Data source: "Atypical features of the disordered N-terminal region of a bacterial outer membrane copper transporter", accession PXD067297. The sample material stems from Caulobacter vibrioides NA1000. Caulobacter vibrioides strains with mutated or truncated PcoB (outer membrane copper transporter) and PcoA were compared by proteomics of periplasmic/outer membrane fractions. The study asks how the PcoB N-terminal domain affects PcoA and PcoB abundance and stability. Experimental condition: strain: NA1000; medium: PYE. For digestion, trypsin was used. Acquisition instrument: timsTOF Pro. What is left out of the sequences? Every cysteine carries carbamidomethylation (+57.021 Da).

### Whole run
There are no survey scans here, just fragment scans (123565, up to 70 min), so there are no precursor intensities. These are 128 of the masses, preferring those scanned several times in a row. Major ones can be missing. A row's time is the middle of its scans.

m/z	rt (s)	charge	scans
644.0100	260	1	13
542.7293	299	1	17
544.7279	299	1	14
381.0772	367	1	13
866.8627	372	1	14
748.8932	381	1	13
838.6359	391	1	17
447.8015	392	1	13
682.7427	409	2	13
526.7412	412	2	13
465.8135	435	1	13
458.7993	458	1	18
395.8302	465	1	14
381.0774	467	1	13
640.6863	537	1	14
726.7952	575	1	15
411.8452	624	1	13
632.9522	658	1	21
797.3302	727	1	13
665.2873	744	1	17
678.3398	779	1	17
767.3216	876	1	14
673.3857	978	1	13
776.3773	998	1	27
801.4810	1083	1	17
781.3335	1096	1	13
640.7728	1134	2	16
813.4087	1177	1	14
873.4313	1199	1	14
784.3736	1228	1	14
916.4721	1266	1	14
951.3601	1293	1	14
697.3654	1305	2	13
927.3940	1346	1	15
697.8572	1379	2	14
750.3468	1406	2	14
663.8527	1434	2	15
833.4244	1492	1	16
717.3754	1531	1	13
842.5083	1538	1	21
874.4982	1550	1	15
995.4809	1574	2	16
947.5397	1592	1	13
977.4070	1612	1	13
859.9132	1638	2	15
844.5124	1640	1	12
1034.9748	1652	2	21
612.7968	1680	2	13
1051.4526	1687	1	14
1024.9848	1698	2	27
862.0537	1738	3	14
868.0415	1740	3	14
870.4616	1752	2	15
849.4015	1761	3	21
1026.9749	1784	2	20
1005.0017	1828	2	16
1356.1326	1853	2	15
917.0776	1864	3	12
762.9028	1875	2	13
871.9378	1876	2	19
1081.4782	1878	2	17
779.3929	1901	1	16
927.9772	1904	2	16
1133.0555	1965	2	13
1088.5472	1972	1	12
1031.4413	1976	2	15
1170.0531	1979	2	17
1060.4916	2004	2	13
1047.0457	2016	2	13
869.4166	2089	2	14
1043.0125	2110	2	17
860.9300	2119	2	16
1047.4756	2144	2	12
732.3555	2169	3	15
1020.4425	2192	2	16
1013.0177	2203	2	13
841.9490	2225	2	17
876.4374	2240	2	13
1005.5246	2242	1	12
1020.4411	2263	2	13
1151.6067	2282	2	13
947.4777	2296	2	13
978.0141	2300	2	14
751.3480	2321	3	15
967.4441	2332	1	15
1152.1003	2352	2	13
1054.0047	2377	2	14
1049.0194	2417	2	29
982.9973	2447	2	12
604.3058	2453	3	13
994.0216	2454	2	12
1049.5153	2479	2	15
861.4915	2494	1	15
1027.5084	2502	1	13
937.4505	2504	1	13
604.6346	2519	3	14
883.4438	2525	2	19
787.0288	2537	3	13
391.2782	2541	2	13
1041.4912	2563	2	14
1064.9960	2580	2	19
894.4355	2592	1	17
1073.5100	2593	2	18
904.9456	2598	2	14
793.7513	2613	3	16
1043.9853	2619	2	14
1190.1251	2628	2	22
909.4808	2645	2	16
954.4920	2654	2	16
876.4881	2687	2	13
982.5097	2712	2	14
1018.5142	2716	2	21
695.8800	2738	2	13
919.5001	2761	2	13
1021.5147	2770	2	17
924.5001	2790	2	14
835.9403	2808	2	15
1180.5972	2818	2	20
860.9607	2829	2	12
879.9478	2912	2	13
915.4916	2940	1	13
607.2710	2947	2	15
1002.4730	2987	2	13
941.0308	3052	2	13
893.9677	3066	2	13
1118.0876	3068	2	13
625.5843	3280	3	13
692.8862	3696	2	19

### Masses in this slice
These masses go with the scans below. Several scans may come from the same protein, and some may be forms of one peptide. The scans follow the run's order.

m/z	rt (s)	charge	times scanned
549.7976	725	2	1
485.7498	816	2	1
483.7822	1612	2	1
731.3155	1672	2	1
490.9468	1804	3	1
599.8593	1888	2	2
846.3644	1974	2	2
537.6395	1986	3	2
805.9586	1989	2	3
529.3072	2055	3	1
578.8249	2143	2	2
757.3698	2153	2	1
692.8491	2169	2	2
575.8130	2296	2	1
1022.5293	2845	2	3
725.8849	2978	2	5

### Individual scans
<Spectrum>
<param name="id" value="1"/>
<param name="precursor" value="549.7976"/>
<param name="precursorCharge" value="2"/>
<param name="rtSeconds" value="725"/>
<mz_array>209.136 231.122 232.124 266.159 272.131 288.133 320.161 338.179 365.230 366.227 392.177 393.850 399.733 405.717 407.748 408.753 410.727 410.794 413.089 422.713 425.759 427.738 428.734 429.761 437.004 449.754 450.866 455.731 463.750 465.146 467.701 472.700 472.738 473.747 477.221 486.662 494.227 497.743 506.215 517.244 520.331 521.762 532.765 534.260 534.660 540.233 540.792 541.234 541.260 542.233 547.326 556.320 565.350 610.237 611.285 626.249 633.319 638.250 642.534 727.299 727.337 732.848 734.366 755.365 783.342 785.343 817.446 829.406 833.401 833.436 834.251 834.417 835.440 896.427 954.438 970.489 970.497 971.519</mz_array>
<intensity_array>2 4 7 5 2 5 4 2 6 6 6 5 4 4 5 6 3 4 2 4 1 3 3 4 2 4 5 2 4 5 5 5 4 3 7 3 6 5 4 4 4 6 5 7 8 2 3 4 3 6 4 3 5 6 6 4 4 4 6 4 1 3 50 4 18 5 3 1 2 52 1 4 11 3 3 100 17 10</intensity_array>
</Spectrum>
Sequence: KHVTVTEER
How sure: very strong, 98%
Protein: 3-hydroxybutyryl-CoA dehydratase (CCNA_03613, A0A0H3CC15)
Fragment assignments:
833.436 y7
734.366 y6
970.497 y8
534.260 y4
365.230 b3
266.159 b2
565.350 b5
633.319 y5
547.326 b5-H2O
540.792 precursor-H2O(2+)

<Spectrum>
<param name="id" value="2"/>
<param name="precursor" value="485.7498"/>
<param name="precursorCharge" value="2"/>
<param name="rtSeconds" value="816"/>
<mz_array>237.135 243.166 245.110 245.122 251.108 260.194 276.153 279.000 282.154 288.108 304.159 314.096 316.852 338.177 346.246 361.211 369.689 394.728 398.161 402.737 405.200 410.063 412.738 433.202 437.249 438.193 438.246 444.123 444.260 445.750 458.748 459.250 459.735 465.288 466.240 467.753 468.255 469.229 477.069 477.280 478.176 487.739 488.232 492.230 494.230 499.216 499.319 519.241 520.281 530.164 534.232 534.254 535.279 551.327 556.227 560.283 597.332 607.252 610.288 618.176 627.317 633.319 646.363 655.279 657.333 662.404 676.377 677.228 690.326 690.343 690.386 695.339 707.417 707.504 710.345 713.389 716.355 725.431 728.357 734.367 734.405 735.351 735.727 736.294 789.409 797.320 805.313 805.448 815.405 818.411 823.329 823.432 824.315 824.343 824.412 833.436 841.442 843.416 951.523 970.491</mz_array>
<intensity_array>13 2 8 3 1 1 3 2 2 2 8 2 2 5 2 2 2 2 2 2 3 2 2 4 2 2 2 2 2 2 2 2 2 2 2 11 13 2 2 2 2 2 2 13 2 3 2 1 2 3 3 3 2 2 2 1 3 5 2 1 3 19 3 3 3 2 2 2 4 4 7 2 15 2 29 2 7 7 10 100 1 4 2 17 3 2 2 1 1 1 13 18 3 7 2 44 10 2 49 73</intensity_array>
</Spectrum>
Compared with scan 1, the neutral mass is about 128.10 Da lighter. Recurring here: scan 1's y4, y5, y6 and y7. Shifted by that mass: that scan's b3 to 237.135 (b2 here), b5 to 437.249 (b4 here).
Sequence: HVTVTEER
How sure: very strong, 99%
Protein: 3-hydroxybutyryl-CoA dehydratase (CCNA_03613, A0A0H3CC15)
Fragment assignments:
734.367 y6
970.491 precursor
833.436 y7
633.319 y5
237.135 b2
304.159 y2
716.355 y6-H2O
338.177 b3
433.202 y3
534.254 y4
520.281 b5-H2O
437.249 b4

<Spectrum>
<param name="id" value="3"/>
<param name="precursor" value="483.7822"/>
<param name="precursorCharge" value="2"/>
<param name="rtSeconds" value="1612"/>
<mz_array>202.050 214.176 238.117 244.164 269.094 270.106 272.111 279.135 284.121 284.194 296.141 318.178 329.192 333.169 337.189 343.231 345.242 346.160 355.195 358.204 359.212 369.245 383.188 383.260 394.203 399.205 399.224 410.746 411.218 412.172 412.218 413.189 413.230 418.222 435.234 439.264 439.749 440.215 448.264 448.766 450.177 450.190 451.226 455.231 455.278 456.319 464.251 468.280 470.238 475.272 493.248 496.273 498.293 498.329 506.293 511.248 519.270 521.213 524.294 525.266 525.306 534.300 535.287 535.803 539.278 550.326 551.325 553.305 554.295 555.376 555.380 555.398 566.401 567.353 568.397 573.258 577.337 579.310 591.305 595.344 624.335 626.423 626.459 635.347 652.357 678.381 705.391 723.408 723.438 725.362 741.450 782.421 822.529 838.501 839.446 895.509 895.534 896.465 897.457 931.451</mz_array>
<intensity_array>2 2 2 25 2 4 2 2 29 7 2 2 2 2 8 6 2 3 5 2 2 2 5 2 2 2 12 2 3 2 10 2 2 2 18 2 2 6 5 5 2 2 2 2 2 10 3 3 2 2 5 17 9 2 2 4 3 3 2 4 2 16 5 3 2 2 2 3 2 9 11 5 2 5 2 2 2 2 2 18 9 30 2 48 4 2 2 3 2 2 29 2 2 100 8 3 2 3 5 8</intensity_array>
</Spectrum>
Sequence: AGPDAVLVPK
How sure: very strong, 99%
Protein: Citrate lyase beta chain/citryl-CoA lyase subunit (CCNA_03774, A0A0H3CCF9)
Fragment assignments:
838.501 y8
626.423 y6
741.450 y7
284.121 int(PDA)
244.164 y2
595.344 int(PDAVLV)
496.273 int(PDAVL)
399.224 int(DAVL)
555.380 y5
456.319 y4
624.335 b7
284.194 int(AVL)
343.231 y3
448.766 y9(2+) 13C
448.264 y9(2+)
493.248 b6-H2O
270.106 int(GPD)
511.248 b6
723.408 b8
723.438 y7-H2O
895.534 y9
410.746 y8-H2O(2+)
475.272 precursor-NH3(2+)
439.264 y9-H2O(2+)
439.749 y9-NH3(2+)
705.391 b8-H2O

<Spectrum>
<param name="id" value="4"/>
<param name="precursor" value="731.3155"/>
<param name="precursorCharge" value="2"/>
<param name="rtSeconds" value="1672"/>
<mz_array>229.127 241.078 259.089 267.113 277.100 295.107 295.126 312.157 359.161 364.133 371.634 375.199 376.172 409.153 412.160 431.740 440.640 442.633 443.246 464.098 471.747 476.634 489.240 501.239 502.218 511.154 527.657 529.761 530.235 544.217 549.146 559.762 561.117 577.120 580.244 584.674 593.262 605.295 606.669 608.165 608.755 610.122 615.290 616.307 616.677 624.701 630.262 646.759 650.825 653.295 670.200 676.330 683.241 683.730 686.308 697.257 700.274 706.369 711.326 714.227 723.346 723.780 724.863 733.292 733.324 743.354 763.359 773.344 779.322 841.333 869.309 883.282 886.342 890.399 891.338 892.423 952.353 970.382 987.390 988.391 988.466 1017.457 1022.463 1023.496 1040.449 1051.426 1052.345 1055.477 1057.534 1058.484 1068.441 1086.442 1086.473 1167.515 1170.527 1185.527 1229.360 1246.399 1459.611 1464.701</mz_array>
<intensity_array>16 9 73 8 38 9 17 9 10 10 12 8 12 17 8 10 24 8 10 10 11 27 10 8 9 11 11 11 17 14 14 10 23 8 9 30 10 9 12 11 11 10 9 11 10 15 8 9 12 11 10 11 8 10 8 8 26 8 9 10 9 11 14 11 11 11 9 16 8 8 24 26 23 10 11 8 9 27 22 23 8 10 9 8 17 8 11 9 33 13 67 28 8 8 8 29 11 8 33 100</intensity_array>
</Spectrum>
Sequence: YMNYQGETVVEE
How sure: very strong, 99%
Protein: Peptide deformylase (def, B8GYE3)
Fragment assignments:
259.089 y2-H2O
1068.441 b9-H2O
277.100 y2
1185.527 b10
1086.442 b9
700.274 b5
869.309 b7-NH3
988.391 b8 13C
886.342 b7
987.390 b8
409.153 b3
376.172 y3
890.399 y8
295.107 b2
267.113 a2
683.241 b5-NH3
1167.515 y10

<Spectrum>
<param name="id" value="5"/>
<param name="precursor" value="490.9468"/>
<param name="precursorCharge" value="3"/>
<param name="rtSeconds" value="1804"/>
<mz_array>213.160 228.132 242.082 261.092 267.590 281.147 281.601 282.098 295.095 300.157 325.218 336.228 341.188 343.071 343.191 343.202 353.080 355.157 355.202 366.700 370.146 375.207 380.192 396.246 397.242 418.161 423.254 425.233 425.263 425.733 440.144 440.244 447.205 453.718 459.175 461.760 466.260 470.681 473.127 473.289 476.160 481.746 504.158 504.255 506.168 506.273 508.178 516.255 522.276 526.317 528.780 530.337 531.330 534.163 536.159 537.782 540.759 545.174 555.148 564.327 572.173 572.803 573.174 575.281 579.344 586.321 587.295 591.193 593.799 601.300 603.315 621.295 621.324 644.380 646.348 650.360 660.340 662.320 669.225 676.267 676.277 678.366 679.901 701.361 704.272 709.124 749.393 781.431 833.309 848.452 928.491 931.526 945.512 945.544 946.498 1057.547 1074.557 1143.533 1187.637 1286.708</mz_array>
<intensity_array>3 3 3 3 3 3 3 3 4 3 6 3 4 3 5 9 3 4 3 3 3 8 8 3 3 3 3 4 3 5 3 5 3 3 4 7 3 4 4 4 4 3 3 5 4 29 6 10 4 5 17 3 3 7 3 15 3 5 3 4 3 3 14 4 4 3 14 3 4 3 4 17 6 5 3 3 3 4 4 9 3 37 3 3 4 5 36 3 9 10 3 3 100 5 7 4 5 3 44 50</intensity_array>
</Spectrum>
Sequence: LAVLEPVKDYPAR
How sure: very strong, 99%
Protein: Transport protein (CCNA_00494, A0A0H3C5Z9)
Fragment assignments:
945.512 y8
1286.708 y11
1187.637 y10
749.393 y6
506.273 y4
621.295 y5
528.780 y9-H2O(2+)
537.782 y9(2+)
848.452 y7
343.202 y3
375.207 y6(2+)
526.317 b5
1074.557 y9
603.315 int(PVKDY)
1057.547 y9-NH3
928.491 y8-NH3
213.160 int(VL)

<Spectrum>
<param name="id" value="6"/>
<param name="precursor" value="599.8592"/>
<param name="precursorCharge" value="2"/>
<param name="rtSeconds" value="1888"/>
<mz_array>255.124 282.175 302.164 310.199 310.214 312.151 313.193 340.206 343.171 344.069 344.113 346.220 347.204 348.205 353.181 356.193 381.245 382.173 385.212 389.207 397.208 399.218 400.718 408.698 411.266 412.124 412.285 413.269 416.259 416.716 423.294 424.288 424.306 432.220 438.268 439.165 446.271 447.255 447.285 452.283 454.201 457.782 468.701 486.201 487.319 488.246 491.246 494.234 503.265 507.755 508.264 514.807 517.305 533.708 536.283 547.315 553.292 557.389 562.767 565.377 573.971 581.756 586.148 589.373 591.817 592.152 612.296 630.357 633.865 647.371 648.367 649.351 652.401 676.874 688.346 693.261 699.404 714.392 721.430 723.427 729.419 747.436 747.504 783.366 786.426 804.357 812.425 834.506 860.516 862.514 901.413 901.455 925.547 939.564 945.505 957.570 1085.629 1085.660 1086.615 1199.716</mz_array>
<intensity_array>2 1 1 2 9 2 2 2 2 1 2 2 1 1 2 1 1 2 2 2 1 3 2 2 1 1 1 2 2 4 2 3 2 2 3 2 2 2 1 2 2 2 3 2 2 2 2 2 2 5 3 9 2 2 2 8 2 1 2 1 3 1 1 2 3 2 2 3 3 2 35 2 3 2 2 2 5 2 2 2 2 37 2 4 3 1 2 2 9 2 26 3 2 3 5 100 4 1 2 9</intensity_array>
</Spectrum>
Sequence: IGAPIVTTVATR
How sure: very strong, 99%
Protein: Ferrous iron transport protein B (CCNA_00749, A0A0H3C5G5)
Fragment assignments:
957.570 y9
747.436 y7
648.367 y6
860.516 y8
514.807 y10(2+)
310.214 int(PIV)
547.315 y5
1085.629 y11
424.288 a5
939.564 y9-H2O
630.357 y6-H2O
652.401 b7
452.283 b5
834.506 b9-H2O
446.271 y4
729.419 y7-H2O
347.204 y3

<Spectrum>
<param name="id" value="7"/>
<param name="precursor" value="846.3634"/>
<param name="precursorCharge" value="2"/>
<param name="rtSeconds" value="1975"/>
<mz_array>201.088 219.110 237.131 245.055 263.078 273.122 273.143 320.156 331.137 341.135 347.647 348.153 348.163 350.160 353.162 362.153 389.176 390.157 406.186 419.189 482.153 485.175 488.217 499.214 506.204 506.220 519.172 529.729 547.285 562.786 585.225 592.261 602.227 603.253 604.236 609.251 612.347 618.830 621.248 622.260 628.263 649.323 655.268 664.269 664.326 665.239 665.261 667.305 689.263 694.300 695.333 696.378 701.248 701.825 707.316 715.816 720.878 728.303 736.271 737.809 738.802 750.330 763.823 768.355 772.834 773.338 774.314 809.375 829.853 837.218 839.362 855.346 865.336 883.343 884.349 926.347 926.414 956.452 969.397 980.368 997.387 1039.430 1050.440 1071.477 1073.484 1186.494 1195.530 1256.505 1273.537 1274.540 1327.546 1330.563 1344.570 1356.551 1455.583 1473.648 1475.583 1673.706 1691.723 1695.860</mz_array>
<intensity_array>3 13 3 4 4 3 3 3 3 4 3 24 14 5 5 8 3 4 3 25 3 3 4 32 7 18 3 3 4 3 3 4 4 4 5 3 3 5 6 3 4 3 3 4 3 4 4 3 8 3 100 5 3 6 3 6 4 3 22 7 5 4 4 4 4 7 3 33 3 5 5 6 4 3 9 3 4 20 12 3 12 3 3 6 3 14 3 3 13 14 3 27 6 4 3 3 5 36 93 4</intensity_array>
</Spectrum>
Sequence: FAEASDDFNPVHVDE
How sure: very strong, 99%
Protein: 3-hydroxybutyryl-CoA dehydratase (CCNA_03613, A0A0H3CC15)
Fragment assignments:
695.333 y6
809.375 y7
499.214 y4
1330.563 b12
419.189 b4
348.153 b3
736.271 b7
956.452 y8
506.220 b5
1186.494 y10
1274.540 y11 13C
219.110 b2
1273.537 y11
969.397 a9
997.387 b9
362.153 y3
773.338 b14(2+) 13C
855.346 a8
621.248 b6
1344.570 y12
1071.477 y9
865.336 b8-H2O
628.263 y11-H2O(2+)
488.217 b5-H2O
664.269 y12-NH3(2+)
772.834 b14(2+)
763.823 b14-H2O(2+)
1256.505 y11-NH3
980.368 b9-NH3
1327.546 y12-NH3
883.343 b8
728.303 y13-H2O(2+)
1455.583 y13-H2O
320.156 a3
201.088 int(AE)

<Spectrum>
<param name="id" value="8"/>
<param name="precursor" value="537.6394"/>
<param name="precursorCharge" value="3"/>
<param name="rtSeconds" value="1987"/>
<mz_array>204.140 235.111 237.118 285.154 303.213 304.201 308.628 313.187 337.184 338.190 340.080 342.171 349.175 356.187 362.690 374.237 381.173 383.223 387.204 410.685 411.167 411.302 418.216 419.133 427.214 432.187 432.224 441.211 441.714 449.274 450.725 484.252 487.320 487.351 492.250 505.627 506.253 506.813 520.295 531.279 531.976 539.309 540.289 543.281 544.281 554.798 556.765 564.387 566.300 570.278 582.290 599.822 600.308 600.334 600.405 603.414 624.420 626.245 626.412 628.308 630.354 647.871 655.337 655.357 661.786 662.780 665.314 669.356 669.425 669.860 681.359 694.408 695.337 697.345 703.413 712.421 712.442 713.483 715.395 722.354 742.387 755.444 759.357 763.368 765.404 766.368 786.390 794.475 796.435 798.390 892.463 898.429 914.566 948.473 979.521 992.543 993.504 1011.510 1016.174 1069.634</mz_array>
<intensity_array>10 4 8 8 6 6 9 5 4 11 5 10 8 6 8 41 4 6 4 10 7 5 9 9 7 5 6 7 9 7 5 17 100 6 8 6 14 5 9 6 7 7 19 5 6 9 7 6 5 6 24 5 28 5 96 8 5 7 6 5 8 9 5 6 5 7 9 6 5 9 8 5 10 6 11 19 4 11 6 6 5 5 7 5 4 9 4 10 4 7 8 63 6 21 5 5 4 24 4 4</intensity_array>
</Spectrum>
Sequence: TSKPEGPSNIILAVGK
How sure: very strong, 99%
Protein: NAD/NADH-dependent eicosanoid dehydrogenase (CCNA_02095, A0A0H3C864)
Fragment assignments:
487.320 y5
600.405 y6
898.429 b9
374.237 y4
600.308 b6
582.290 b6-H2O
1011.510 b10
506.253 b10(2+)
703.413 y14-NH3(2+)
713.483 y7
647.871 y13(2+)
766.368 b8-H2O
349.175 b7(2+)
441.211 b9-NH3(2+)
449.274 y9-NH3(2+)
531.976 precursor-NH3(3+)
697.345 b7
669.356 a7
914.566 y9
313.187 int(SKP)
543.281 b5
755.444 y15(2+)
381.173 int(PEGP)
993.504 b10-H2O

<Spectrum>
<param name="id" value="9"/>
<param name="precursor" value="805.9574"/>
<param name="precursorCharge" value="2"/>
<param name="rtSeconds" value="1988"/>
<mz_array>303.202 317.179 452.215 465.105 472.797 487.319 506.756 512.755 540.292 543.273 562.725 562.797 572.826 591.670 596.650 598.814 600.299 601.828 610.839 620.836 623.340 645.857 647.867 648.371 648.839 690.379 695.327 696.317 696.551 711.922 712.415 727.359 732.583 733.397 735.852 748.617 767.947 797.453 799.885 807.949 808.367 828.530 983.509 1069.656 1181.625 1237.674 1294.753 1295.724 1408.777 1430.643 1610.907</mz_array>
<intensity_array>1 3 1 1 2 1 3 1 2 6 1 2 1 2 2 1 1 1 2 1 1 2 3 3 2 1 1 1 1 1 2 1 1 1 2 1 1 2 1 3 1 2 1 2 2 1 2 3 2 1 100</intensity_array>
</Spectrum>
The same neutral mass as scan 8, in a different charge state and at about the same time. Recurring here: scan 8's b5, b6, y5 and y13(2+).
Sequence: TSKPEGPSNIILAVGK
How sure: strong, 85%
Protein: NAD/NADH-dependent eicosanoid dehydrogenase (CCNA_02095, A0A0H3C864)
Fragment assignments:
1610.907 precursor
543.273 b5
648.371 y13(2+) 13C
317.179 b3
647.867 y13(2+)
1294.753 y13
610.839 b12-NH3(2+)
645.857 b13-H2O(2+)
797.453 precursor-NH3(2+)
562.797 b11(2+)
711.922 y14(2+)
600.299 b6
303.202 y3
1237.674 b12
487.319 y5

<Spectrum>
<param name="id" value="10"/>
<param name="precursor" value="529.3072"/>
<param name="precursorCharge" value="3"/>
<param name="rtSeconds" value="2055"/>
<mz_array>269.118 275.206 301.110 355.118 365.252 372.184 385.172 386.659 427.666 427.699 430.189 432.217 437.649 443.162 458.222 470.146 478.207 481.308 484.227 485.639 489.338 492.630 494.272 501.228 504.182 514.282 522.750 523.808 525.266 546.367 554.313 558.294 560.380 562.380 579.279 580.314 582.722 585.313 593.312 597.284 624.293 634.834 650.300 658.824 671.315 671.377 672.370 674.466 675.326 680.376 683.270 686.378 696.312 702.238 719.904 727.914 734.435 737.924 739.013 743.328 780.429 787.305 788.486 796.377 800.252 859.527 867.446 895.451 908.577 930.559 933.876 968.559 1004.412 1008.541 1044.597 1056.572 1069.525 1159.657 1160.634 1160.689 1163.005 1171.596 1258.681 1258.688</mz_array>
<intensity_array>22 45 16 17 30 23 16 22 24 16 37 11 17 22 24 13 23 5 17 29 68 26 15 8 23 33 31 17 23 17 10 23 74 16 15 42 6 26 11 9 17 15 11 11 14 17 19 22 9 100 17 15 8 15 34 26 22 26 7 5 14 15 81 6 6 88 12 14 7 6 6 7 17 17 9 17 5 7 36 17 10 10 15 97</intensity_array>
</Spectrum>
Sequence: ILTVDNAADLATLKK
How sure: very strong, 99%
Protein: Peptide deformylase (def, B8GYE3)
Fragment assignments:
680.376 y13(2+)
1258.688 y12
859.527 y8
788.486 y7
560.380 y5
489.338 y4
275.206 y2
580.314 y11(2+)
430.189 int(TVDN)
727.914 y14-H2O(2+)
671.377 y13-H2O(2+)
1008.541 b10-H2O
780.429 b8-H2O
895.451 b9-H2O
1044.597 y10
930.559 y9

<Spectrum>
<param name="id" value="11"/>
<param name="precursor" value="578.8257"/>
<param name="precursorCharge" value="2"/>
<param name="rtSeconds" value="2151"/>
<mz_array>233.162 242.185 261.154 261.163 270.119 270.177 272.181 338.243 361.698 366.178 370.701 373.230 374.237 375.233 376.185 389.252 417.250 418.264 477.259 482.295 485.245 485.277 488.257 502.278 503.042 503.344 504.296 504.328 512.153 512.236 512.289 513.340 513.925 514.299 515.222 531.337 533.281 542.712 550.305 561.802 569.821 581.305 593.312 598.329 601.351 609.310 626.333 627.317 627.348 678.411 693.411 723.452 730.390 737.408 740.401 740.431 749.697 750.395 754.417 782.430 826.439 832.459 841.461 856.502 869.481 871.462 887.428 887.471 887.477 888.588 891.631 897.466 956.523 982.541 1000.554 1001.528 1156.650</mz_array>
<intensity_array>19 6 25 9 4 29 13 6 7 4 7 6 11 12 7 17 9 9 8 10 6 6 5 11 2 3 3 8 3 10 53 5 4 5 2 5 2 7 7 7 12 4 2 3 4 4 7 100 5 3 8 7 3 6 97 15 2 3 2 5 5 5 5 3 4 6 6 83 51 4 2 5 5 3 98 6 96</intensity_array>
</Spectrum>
Sequence: GVLFIDHLSR
How sure: very strong, 99%
Protein: Peptide deformylase (def, B8GYE3)
Fragment assignments:
627.317 y5
1000.554 y8
740.401 y6
887.471 y7
512.289 y4
270.177 b3
389.252 a4
569.821 precursor-H2O(2+)
375.233 y3
417.250 b4
376.185 int(FID)
550.305 y9(2+)
370.701 y6(2+)
361.698 y6-H2O(2+)
242.185 a3
627.348 b6-H2O
782.430 b7
366.178 int(IDH)
609.310 y5-H2O
982.541 b9
754.417 a7

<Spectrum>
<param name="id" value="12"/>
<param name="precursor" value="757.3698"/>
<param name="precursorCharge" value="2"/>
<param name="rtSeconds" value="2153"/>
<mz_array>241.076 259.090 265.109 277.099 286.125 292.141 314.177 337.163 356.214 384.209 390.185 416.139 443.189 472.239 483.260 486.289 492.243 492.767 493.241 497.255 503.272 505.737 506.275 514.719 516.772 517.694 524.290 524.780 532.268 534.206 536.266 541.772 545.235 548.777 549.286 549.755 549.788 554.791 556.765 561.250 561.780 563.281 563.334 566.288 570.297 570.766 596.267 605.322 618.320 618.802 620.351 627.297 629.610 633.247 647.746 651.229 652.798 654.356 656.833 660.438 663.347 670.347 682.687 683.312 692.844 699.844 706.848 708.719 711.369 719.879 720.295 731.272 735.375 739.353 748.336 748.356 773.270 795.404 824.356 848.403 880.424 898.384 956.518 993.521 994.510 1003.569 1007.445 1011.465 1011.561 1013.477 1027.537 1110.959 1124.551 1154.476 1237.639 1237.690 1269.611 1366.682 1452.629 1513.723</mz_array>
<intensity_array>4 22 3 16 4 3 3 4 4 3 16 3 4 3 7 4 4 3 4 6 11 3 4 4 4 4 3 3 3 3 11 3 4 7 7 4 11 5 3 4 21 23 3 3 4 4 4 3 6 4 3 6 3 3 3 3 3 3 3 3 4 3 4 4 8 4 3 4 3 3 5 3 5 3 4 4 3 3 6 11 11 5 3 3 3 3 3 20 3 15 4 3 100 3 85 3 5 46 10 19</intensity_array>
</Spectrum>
Sequence: MIGPHPTGGYILEE
How sure: very strong, 99%
Protein: 3-hydroxybutyryl-CoA dehydratase (CCNA_03613, A0A0H3CC15)
Fragment assignments:
1124.551 b11
1237.639 b12
1366.682 b13
259.090 y2-H2O
1011.465 b10
1513.723 precursor
277.099 y2
390.185 y3
536.266 b5
848.403 b9
503.272 y4
1269.611 y12
748.356 precursor-H2O(2+)
292.141 int(GPH)

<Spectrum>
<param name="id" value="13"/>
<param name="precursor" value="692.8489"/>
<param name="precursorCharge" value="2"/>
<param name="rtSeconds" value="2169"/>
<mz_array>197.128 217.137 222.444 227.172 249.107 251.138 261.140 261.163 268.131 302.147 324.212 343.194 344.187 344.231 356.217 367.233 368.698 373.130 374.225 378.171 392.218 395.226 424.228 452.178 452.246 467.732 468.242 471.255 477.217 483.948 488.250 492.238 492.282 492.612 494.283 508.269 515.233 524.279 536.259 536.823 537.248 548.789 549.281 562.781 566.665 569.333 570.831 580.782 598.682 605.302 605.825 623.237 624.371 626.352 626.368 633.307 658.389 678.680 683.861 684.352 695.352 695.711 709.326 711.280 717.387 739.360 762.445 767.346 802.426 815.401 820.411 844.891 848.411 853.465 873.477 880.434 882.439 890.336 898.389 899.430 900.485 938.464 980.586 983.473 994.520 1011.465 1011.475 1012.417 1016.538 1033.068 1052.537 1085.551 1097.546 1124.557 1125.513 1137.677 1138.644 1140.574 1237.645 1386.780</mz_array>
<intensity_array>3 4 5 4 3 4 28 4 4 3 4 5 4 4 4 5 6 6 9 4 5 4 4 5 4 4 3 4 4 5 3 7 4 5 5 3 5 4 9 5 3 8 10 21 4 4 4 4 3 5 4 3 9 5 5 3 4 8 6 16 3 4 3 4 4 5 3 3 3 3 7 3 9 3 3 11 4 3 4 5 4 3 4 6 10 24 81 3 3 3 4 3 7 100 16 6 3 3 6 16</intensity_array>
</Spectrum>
Compared with scan 12, the neutral mass is about 129.04 Da lighter. Shared peaks include that scan's b5, b9, b10, b11 and b12. Shifted by that mass: scan 12's y3 to 261.140 (y2 here), y4 to 374.225 (y3 here), y12 to 1140.574 (y11 here).
Sequence: MIGPHPTGGYILE
How sure: very strong, 99%
Protein: 3-hydroxybutyryl-CoA dehydratase (CCNA_03613, A0A0H3CC15)
Fragment assignments:
1124.557 b11
1011.475 b10
261.140 y2
562.781 b11(2+)
848.411 b9
374.225 y3
536.259 b5
820.411 a9
983.473 a10
1237.645 b12
356.217 y3-H2O
217.137 a2
633.307 b6
508.269 a5
1140.574 y11

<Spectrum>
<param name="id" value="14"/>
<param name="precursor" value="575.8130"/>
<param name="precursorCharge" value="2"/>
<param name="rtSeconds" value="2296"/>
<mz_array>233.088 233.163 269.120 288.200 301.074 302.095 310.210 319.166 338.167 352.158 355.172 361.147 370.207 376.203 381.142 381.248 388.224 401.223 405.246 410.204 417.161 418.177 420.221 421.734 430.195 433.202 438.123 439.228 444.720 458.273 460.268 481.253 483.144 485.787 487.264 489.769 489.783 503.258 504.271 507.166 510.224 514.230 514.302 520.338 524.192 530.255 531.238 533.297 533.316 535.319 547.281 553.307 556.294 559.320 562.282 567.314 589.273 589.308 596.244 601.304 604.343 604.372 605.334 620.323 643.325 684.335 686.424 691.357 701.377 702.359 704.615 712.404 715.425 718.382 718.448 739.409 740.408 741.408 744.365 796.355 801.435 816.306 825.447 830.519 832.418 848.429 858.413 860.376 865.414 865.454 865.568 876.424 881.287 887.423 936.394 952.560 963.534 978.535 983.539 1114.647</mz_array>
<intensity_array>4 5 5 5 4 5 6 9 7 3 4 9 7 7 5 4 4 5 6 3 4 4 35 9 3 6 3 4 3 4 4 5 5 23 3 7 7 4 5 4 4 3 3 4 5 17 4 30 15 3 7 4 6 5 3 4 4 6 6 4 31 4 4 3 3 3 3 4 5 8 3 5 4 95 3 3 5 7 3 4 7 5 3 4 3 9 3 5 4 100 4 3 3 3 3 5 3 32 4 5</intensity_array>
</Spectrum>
Sequence: TALFNALTGSR
How sure: very strong, 99%
Protein: Ferrous iron transport protein B (CCNA_00749, A0A0H3C5G5)
Fragment assignments:
865.454 y8
718.382 y7
420.221 y4
978.535 y9
604.343 y6
533.297 y5
530.255 b5-NH3
848.429 y8-NH3
547.281 b5
489.769 y9(2+)
481.253 y9-NH3(2+)
601.304 b6-NH3

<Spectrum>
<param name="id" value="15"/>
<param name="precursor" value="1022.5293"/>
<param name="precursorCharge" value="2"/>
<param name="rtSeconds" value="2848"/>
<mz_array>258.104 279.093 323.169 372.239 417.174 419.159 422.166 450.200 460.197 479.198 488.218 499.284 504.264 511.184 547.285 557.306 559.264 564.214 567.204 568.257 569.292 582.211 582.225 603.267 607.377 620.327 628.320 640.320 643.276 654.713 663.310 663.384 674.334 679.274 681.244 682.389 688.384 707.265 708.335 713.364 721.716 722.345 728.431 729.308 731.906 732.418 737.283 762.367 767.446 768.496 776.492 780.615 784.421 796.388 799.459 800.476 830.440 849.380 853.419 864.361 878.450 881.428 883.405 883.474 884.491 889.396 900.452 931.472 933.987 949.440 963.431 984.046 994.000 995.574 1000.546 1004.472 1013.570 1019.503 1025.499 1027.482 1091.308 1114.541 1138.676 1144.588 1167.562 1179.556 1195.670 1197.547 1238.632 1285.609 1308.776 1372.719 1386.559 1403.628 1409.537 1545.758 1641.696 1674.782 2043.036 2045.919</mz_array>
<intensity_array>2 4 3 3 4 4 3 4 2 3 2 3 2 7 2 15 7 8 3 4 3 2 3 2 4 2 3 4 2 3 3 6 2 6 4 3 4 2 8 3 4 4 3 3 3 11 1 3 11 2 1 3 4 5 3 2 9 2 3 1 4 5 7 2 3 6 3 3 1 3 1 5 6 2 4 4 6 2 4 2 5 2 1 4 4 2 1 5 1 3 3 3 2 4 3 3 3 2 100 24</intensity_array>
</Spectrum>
Sequence: TMYDAPGIGLAAVQVGEPVR
How sure: moderate, 80%
Protein: Peptide deformylase (def, B8GYE3), if the peptide is right
Fragment assignments:
557.306 y5
767.446 y16(2+)
564.214 b5-H2O
511.184 b4
679.274 b6
784.421 y7
1308.776 y13
582.225 b5
849.380 b8
1019.503 b10
1138.676 y11
1195.670 y12

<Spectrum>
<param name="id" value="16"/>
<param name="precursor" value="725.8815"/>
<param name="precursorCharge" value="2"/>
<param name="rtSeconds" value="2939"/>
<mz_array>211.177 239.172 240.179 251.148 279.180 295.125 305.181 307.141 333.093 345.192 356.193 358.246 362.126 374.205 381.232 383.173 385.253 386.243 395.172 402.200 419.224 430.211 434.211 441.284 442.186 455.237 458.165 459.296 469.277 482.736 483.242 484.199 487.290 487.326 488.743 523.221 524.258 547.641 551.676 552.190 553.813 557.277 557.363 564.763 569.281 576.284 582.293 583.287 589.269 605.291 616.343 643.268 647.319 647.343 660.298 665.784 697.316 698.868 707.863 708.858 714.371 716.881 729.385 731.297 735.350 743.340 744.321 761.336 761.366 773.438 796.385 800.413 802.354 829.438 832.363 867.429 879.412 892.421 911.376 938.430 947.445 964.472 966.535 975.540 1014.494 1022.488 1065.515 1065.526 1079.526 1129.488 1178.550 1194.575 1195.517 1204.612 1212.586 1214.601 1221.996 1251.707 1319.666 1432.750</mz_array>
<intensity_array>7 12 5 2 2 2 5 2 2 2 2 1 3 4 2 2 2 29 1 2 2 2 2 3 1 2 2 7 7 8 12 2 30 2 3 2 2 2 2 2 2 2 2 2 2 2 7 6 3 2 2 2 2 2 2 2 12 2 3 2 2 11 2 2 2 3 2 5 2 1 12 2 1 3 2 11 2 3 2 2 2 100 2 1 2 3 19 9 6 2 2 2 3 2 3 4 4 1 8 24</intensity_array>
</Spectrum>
Sequence: no confident match

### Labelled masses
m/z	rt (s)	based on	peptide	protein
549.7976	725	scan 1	KHVTVTEER	3-hydroxybutyryl-CoA dehydratase (A0A0H3CC15)
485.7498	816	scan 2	HVTVTEER	3-hydroxybutyryl-CoA dehydratase (A0A0H3CC15)
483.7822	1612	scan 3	AGPDAVLVPK	Citrate lyase beta chain/citryl-CoA lyase subunit (A0A0H3CCF9)
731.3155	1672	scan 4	YMNYQGETVVEE	def
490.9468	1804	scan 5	LAVLEPVKDYPAR	Transport protein (A0A0H3C5Z9)
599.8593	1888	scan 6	IGAPIVTTVATR	Ferrous iron transport protein B (A0A0H3C5G5)
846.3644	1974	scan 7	FAEASDDFNPVHVDE	3-hydroxybutyryl-CoA dehydratase (A0A0H3CC15)
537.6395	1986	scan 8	TSKPEGPSNIILAVGK	NAD/NADH-dependent eicosanoid dehydrogenase (A0A0H3C864)
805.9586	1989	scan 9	TSKPEGPSNIILAVGK	NAD/NADH-dependent eicosanoid dehydrogenase (A0A0H3C864)
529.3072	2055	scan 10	ILTVDNAADLATLKK	def
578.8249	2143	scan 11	GVLFIDHLSR	def
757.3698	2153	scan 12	MIGPHPTGGYILEE	3-hydroxybutyryl-CoA dehydratase (A0A0H3CC15)
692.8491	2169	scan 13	MIGPHPTGGYILE	3-hydroxybutyryl-CoA dehydratase (A0A0H3CC15)
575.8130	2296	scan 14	TALFNALTGSR	Ferrous iron transport protein B (A0A0H3C5G5)
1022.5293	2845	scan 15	TMYDAPGIGLAAVQVGEPVR (uncertain)	def, if the peptide is right
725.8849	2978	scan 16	not assigned	-

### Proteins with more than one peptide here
- Scans 1, 2, 7, 12 and 13: 5 peptides of 3-hydroxybutyryl-CoA dehydratase (CCNA_03613, A0A0H3CC15). These scans cover residues 1-14, 23-31 and 35-49 of its 150 residues.
- Scans 4, 10 and 11: 3 peptides of Peptide deformylase (def, B8GYE3). These scans cover residues 6-20, 118-129 and 147-156 of its 173 residues. Scan 15 may belong here too.
- Scans 6 and 14: 2 peptides of Ferrous iron transport protein B (CCNA_00749, A0A0H3C5G5). These scans cover residues 29-39 and 155-166 of its 631 residues.